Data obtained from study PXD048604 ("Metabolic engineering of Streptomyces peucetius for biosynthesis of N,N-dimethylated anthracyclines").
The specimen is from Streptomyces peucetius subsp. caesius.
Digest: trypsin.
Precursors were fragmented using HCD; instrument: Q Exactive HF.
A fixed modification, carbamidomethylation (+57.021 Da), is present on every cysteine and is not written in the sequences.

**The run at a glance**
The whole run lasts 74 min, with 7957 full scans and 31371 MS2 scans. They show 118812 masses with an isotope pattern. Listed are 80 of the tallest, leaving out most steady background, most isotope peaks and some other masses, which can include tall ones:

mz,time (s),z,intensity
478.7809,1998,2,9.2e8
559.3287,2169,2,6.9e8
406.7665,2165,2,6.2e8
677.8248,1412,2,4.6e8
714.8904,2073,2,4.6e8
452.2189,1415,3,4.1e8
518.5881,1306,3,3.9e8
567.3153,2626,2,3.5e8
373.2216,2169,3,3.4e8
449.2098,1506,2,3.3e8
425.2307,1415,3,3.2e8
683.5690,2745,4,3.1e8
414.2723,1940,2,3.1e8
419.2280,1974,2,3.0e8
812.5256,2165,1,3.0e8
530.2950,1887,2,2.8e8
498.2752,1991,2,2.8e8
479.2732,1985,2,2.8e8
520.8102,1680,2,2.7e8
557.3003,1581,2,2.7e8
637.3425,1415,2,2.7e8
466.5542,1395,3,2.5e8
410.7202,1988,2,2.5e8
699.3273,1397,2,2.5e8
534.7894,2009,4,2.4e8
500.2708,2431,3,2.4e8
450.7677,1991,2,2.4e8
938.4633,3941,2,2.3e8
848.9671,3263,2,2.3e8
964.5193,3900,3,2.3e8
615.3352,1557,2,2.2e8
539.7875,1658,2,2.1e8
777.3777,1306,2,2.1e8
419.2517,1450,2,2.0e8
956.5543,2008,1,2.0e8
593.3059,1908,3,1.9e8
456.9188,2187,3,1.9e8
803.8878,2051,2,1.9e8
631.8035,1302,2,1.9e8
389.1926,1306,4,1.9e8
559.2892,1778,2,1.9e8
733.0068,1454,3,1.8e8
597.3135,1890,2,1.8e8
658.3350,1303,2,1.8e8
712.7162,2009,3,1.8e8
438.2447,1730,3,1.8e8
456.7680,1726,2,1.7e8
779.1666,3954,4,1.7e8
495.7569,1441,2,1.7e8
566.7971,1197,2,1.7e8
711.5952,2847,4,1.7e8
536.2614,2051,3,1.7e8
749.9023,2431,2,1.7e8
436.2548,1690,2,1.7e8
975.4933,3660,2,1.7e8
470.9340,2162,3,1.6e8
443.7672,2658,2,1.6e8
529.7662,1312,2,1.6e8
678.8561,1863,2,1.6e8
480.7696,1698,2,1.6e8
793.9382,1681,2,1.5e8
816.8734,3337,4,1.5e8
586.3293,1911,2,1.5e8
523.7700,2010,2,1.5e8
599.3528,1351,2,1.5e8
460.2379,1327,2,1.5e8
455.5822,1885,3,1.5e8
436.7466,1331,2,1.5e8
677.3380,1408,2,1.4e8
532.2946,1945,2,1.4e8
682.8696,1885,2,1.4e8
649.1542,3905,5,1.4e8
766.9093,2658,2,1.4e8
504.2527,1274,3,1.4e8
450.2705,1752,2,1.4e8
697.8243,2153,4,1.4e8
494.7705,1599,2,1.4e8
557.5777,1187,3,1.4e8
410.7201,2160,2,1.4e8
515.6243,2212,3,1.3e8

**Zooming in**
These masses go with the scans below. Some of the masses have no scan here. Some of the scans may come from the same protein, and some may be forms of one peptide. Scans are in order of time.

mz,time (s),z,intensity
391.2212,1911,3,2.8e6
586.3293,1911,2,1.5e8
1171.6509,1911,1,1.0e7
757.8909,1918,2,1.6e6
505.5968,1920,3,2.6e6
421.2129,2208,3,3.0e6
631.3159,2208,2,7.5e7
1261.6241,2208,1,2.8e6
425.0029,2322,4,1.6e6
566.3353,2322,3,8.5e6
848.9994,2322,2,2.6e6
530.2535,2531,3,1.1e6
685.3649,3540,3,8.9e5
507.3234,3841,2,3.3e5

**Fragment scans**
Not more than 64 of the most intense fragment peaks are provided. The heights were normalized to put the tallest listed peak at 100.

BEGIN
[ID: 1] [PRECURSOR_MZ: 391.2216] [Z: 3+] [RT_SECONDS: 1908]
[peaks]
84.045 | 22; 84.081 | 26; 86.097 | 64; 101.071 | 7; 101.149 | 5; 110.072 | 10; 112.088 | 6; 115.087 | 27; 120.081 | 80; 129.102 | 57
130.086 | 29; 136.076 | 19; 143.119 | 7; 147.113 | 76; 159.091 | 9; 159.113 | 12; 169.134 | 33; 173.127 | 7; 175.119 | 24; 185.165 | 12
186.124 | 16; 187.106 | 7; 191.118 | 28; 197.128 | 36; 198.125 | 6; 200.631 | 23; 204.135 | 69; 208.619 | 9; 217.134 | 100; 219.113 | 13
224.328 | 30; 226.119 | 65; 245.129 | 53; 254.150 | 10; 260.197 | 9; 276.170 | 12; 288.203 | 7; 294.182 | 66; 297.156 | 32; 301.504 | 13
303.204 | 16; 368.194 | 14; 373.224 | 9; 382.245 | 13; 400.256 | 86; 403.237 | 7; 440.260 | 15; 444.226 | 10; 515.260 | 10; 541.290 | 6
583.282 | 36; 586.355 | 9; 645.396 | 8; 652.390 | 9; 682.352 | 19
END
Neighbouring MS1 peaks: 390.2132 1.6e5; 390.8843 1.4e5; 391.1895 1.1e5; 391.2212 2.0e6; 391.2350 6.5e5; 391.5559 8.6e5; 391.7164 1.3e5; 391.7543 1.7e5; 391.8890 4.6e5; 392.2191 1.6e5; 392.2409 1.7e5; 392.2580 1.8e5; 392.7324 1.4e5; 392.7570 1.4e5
Peptide candidates:
#1 FAPQAASVPVGK, 0.99
Marked peaks:
Imm-Q-NH3 84.045
Imm-K-NH3 84.081
Imm-Q 101.071
Imm-F 120.081
y1-H2O+ 129.102
y1-NH3+ 130.086
y1+ 147.113
y2-H2O+ 186.124
y2-NH3+ 187.106
a2+ 191.118
y4++ 200.631
y2+ 204.135
b2+ 219.113
int. PVG 254.150
int. APQ 297.156
y3+ 303.204
int. APQA 368.194
y4-H2O+ 382.245
y4+ 400.256
b4+ 444.226
b5+ 515.260
y6+ 586.355

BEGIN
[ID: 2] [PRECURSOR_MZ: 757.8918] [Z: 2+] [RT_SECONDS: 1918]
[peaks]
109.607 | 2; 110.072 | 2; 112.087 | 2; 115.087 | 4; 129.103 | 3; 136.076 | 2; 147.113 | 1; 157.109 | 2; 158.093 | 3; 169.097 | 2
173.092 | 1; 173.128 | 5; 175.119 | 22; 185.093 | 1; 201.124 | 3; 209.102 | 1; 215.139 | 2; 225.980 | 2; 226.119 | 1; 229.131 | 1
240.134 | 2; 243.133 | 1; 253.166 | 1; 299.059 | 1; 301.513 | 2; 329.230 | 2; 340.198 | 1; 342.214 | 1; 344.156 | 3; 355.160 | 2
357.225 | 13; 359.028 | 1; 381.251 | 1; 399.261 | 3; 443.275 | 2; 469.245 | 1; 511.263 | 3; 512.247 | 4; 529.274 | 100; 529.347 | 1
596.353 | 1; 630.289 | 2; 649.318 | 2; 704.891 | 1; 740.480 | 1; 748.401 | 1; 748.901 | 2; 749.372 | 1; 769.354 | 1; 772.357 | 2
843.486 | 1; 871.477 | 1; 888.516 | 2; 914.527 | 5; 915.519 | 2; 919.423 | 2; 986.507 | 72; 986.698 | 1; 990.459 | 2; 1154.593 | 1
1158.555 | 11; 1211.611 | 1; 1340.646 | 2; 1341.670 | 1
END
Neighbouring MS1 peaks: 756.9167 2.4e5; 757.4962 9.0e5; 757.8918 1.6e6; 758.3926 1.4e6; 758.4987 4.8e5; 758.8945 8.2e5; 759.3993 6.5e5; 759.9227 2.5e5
Peptide candidates:
#1 SLRPAAFGADPAGER, 0.99
Marked peaks:
Imm-R-NH3 112.087
y1-H2O+ 157.109
y1-NH3+ 158.093
int. PA 169.097
a2+ 173.128
y1+ 175.119
b2+ 201.124
int. PAG 226.119
int. PAA 240.134
a3+ 329.230
b3-NH3+ 340.198
y3-NH3+ 344.156
int. ADPA 355.160
b3+ 357.225
y5-H2O+ 511.263
y5-NH3+ 512.247
y5+ 529.274
b6+ 596.353
y13-NH3++ 649.318
prec-NH3++ 749.372
y8+ 772.357
a9+ 843.486
b9+ 871.477
y9+ 919.423
b10+ 986.507
y10+ 990.459
b12+ 1154.593
y12+ 1158.555
b13+ 1211.611
b14+ 1340.646

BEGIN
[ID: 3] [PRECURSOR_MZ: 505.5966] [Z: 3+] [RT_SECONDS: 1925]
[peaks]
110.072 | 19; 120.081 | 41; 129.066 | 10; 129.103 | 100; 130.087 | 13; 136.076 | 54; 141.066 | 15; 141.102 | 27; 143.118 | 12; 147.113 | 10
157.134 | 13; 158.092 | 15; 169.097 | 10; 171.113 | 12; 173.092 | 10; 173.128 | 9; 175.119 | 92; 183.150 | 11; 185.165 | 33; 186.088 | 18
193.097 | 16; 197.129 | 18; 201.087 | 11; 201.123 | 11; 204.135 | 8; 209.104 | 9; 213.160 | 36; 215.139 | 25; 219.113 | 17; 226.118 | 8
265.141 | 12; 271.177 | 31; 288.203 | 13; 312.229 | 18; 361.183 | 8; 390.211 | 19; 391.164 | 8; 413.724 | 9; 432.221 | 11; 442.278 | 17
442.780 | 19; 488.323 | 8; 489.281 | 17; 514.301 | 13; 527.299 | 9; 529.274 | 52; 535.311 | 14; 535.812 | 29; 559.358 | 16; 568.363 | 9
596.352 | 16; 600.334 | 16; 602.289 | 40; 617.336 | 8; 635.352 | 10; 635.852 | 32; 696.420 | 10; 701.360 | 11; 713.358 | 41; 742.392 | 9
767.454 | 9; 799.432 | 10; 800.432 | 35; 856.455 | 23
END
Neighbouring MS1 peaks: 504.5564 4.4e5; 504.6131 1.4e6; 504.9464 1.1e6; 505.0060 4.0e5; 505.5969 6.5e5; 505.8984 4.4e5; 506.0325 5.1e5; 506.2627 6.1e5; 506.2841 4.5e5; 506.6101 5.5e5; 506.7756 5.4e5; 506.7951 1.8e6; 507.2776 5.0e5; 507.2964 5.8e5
The same neutral mass as scan 2, at another charge and at about the same time. Recurring here: scan 2's b2+, b6+, y1+ and y5+.
Peptide candidates:
#1 SLRPAAFGADPAGER, 0.99
Marked peaks:
Imm-F 120.081
y1-NH3+ 158.092
a2+ 173.128
y1+ 175.119
b2+ 201.123
int. PAG 226.118
y5++ 265.141
y3+ 361.183
int. FGAD 391.164
y4+ 432.221
y5+ 529.274
b6+ 596.352

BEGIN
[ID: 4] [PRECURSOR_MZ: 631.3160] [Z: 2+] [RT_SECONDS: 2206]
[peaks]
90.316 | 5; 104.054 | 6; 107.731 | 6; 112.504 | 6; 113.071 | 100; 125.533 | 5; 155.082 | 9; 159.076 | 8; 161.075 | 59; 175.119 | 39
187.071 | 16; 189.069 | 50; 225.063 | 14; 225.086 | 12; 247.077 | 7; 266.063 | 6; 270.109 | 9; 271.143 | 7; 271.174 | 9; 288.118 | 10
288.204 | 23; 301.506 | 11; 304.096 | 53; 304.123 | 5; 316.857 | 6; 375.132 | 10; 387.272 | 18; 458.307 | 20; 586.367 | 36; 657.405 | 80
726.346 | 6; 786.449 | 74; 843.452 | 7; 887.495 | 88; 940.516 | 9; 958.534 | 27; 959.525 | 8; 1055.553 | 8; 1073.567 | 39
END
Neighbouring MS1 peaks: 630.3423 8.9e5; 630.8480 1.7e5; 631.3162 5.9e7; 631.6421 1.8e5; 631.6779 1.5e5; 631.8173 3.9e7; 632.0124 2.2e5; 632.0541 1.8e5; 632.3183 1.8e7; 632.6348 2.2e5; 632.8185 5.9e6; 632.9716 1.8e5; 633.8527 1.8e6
Peptide candidates:
#1 GMDATEAQAVLR, 0.99
Marked peaks:
Imm-M 104.054
int. DA-CO 159.076
a2+ 161.075
y1+ 175.119
int. DA 187.071
b2+ 189.069
int. MD 247.077
int. DAT-H2O 270.109
int. AQA 271.143
y2-NH3+ 271.174
int. DAT 288.118
y2+ 288.204
b3+ 304.096
b4+ 375.132
y3+ 387.272
y4+ 458.307
y5+ 586.367
y6+ 657.405
y7+ 786.449
y8+ 887.495
y9-H2O+ 940.516
y9+ 958.534
y10-H2O+ 1055.553
y10+ 1073.567

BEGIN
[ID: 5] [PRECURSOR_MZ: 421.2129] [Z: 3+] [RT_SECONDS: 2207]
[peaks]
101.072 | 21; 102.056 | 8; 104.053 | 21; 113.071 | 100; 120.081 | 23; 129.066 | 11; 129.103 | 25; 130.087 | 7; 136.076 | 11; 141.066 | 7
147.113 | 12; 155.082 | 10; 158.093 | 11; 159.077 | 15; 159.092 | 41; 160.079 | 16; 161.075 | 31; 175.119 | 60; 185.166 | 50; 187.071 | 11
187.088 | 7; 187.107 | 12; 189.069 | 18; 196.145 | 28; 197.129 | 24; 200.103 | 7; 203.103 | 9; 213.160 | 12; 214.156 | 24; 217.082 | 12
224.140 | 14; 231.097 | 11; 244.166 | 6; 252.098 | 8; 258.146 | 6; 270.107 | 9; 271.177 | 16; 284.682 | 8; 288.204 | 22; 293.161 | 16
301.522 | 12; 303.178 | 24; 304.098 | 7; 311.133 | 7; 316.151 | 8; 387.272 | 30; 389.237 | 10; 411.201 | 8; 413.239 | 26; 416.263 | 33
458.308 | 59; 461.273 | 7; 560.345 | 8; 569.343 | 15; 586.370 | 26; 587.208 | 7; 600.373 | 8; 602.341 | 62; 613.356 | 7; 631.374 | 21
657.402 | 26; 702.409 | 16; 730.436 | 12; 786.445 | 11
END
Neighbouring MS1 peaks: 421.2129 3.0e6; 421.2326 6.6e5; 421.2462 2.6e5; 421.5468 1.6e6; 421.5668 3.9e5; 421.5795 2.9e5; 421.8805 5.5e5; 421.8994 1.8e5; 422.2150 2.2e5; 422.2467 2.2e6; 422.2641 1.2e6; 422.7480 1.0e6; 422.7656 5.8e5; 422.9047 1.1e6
The same neutral mass as scan 4, in a different charge state and at about the same time. Shared peaks include that scan's b3+, y1+, y2+, y3+, y4+, y5+, y6+ and y7+.
Peptide candidates:
#1 GMDATEAQAVLR, 0.99
Marked peaks:
Imm-Q 101.072
Imm-E 102.056
Imm-M 104.053
y1-NH3+ 158.093
a2+ 161.075
y1+ 175.119
b2+ 189.069
y2-NH3+ 271.177
y2+ 288.204
b3+ 304.098
y3+ 387.272
y4+ 458.308
y5-NH3+ 569.343
y5+ 586.370
b6-H2O+ 587.208
y6+ 657.402
y7+ 786.445

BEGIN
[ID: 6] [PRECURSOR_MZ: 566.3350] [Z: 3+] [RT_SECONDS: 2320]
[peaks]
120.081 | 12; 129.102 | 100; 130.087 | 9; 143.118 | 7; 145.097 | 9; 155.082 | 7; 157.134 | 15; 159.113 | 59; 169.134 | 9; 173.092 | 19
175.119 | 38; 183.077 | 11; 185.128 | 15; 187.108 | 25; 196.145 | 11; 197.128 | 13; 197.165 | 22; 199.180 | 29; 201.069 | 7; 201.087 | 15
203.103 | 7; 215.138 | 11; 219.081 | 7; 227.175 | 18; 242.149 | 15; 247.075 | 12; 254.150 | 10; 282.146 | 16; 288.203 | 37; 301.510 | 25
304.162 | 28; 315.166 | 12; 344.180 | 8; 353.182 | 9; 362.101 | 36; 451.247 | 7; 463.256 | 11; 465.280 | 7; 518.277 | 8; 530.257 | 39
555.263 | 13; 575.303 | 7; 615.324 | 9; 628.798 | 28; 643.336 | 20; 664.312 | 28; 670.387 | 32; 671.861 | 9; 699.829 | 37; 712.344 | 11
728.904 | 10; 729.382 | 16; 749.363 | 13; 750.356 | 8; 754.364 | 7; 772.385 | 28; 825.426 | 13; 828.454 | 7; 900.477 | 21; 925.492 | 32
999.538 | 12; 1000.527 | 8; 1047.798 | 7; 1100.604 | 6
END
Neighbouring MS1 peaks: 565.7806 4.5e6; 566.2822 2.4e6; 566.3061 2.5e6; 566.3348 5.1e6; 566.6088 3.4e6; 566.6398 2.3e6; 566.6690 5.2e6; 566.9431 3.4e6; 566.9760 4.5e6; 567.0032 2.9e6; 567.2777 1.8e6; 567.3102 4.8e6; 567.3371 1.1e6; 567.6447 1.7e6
Peptide candidates:
#1 KIILETVKELPEER, 0.99
Marked peaks:
b3-H2O++ 169.134
y1+ 175.119
y2+ 304.162
y4+ 530.257
y10++ 615.324
y5+ 643.336
y11++ 671.861
y6-H2O+ 754.364
y6+ 772.385
y7+ 900.477
y8+ 999.538
y9+ 1100.604

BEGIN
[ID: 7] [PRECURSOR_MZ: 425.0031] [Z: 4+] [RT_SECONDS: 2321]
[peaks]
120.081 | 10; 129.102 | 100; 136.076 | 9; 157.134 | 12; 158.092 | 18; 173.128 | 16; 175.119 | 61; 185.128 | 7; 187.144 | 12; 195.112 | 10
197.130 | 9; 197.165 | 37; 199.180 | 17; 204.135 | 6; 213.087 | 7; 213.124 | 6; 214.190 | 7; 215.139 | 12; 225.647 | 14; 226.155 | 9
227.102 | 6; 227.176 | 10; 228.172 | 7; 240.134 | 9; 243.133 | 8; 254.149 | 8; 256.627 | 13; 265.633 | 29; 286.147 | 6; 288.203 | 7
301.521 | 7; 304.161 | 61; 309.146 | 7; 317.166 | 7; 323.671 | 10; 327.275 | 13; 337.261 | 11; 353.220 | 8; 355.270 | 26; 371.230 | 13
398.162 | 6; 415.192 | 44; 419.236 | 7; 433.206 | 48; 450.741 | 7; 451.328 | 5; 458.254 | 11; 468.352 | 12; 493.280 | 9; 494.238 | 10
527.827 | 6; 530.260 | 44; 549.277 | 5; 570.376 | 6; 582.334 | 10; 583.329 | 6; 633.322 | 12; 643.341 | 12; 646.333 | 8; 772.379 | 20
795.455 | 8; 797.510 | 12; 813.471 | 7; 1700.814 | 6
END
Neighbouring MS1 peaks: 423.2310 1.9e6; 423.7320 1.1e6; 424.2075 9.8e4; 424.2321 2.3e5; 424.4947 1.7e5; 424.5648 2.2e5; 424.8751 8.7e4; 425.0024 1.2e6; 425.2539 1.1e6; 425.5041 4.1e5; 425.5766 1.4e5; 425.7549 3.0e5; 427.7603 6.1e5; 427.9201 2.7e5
The same neutral mass as scan 6, at another charge and at about the same time. Recurring here: that scan's y1+, y2+, y4+, y5+ and y6+.
Peptide candidates:
#1 KIILETVKELPEER, 0.99
Marked peaks:
y1-NH3+ 158.092
y1+ 175.119
int. II-CO 199.180
a2+ 214.190
int. LE-CO 215.139
int. PE 227.102
int. II 227.176
int. VK 228.172
int. LE 243.133
y4-H2O++ 256.627
y4++ 265.633
y2-H2O+ 286.147
y2+ 304.161
a3+ 327.275
b3-H2O+ 337.261
int. KEL-H2O 353.220
b3+ 355.270
int. KEL 371.230
y3-H2O+ 415.192
y3+ 433.206
y7++ 450.741
b4-NH3+ 451.328
b4+ 468.352
b9++ 527.827
y4+ 530.260
y5+ 643.341
y6+ 772.379
b7+ 797.510

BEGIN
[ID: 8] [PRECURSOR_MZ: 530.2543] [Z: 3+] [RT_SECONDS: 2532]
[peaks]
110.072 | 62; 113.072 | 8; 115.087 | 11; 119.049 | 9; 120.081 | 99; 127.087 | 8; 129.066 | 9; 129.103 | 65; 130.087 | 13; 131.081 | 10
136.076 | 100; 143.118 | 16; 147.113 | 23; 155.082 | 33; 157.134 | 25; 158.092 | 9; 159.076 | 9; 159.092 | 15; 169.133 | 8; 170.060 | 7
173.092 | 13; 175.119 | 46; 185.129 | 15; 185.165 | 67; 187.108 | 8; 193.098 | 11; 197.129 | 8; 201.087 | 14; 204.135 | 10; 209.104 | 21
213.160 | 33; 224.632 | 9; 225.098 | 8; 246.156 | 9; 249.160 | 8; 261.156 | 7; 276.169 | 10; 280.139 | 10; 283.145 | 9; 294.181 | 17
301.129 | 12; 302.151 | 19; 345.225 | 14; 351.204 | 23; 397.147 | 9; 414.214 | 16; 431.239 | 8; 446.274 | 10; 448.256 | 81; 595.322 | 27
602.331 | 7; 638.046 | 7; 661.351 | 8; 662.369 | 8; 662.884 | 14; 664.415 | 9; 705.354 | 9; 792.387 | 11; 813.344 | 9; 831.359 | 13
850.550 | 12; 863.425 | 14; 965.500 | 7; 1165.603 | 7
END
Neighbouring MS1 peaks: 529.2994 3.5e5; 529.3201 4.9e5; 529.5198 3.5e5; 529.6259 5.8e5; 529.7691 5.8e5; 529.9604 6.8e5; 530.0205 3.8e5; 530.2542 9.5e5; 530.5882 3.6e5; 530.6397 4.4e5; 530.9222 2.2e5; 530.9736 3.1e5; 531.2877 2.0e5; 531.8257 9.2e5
Peptide candidates:
#1 IYHSGDTGYFPGFK, 0.99
Marked peaks:
Imm-H 110.072
Imm-F 120.081
int. PG-CO 127.087
y1-H2O+ 129.103
y1-NH3+ 130.087
int. TG-CO 131.081
Imm-Y 136.076
y1+ 147.113
int. PG 155.082
int. TG 159.076
y4++ 224.632
int. HS 225.098
a2+ 249.160
y2-H2O+ 276.169
y2+ 294.181
int. YH 301.129
int. FPG 302.151
y3+ 351.204
int. HSGD 397.147
b3+ 414.214
y4+ 448.256
y5+ 595.322
b8+ 831.359

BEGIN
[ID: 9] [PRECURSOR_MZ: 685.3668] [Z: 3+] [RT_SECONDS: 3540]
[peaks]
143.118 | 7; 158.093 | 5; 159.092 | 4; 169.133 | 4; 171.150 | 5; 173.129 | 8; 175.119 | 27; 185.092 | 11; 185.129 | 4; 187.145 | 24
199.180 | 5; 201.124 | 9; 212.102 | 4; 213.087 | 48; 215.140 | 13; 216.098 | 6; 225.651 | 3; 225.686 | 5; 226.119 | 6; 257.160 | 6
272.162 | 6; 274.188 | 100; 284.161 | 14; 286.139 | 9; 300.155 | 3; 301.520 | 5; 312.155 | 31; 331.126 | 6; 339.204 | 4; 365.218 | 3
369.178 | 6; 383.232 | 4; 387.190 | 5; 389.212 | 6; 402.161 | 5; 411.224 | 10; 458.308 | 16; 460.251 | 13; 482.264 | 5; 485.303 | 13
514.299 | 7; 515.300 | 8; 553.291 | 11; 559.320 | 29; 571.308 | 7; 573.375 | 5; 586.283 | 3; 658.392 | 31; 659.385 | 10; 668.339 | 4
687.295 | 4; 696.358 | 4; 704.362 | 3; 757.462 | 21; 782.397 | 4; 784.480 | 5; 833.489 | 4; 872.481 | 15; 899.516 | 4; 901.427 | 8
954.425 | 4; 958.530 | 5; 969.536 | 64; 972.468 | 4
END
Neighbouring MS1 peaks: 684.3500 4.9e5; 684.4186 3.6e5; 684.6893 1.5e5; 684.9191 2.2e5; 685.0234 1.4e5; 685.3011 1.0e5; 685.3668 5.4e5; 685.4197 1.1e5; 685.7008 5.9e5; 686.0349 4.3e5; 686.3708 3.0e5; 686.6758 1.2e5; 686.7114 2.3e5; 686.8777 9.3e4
Peptide candidates:
#1 TIGDLASQDALPDVVVADVR, 0.99
Marked peaks:
y1-NH3+ 158.093
y1+ 175.119
int. PD-CO 185.092
int. LA 185.129
a2+ 187.145
int. PD 213.087
b2+ 215.140
int. SQ 216.098
y2-NH3+ 257.160
b3+ 272.162
y2+ 274.188
int. IGD 286.139
int. DLA 300.155
int. PDV 312.155
int. SQD 331.126
b4-H2O+ 369.178
b4+ 387.190
y3+ 389.212
int. ASQD 402.161
int. PDVV 411.224
y4+ 460.251
b5-H2O+ 482.264
b6-H2O+ 553.291
y5+ 559.320
b6+ 571.308
y6+ 658.392
y7+ 757.462
y8+ 872.481
b9+ 901.427
y9+ 969.536
b10+ 972.468

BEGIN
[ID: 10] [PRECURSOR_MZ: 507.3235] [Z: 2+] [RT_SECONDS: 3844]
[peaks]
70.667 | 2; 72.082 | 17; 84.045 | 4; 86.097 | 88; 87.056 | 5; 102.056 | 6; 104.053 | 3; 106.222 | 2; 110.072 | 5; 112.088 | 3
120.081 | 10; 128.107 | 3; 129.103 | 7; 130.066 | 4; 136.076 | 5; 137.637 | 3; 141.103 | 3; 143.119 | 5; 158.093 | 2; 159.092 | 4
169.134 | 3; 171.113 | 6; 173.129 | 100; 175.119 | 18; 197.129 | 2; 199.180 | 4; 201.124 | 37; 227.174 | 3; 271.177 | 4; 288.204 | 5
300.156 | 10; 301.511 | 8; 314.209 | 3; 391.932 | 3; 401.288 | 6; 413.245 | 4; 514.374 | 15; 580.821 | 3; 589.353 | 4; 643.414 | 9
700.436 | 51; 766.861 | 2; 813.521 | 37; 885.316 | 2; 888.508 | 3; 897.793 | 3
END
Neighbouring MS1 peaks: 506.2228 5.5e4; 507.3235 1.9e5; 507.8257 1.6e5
Peptide candidates:
#1 SLLGELLIR, 0.99
Marked peaks:
Imm-E-H2O 84.045
Imm-L/I 86.097
Imm-E 102.056
Imm-R-NH3 112.088
int. LG-CO 143.119
y1-NH3+ 158.093
int. LG 171.113
a2+ 173.129
y1+ 175.119
int. LL-CO 199.180
b2+ 201.124
int. LL 227.174
y2-NH3+ 271.177
y2+ 288.204
int. LGE 300.156
b3+ 314.209
y3+ 401.288
y4+ 514.374
y5+ 643.414
y6+ 700.436
y7+ 813.521

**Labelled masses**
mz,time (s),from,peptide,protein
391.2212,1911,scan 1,FAPQAASVPVGK,rplV
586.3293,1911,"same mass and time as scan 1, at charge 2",FAPQAASVPVGK,rplV
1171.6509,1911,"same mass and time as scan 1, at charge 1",FAPQAASVPVGK,rplV
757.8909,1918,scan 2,SLRPAAFGADPAGER,MBL fold metallo-hydrolase (A0ABY6IFJ5)
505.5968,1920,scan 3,SLRPAAFGADPAGER,MBL fold metallo-hydrolase (A0ABY6IFJ5)
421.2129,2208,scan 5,GMDATEAQAVLR,rplV
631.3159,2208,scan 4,GMDATEAQAVLR,rplV
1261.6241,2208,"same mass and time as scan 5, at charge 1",GMDATEAQAVLR,rplV
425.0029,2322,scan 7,KIILETVKELPEER,-
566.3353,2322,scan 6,KIILETVKELPEER,-
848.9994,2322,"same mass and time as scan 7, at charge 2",KIILETVKELPEER,-
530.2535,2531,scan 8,IYHSGDTGYFPGFK,MBL fold metallo-hydrolase (A0ABY6IFJ5)
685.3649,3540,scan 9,TIGDLASQDALPDVVVADVR,Response regulator transcription factor (A0ABY6IC37)
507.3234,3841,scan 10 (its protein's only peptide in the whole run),SLLGELLIR,MarR family transcriptional regulator (A0ABY6IA32) (rests on one peptide)

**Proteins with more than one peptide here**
- Scans 1, 4 and 5: 2 peptides of Large ribosomal subunit protein uL22 (rplV, A0ABY6IHZ5). These scans cover residues 26-49 of its 115 residues.
- Scans 2, 3 and 8: 2 peptides of MBL fold metallo-hydrolase (OGH68_32950, A0ABY6IFJ5). These scans cover residues 16-30 and 250-263 of its 414 residues.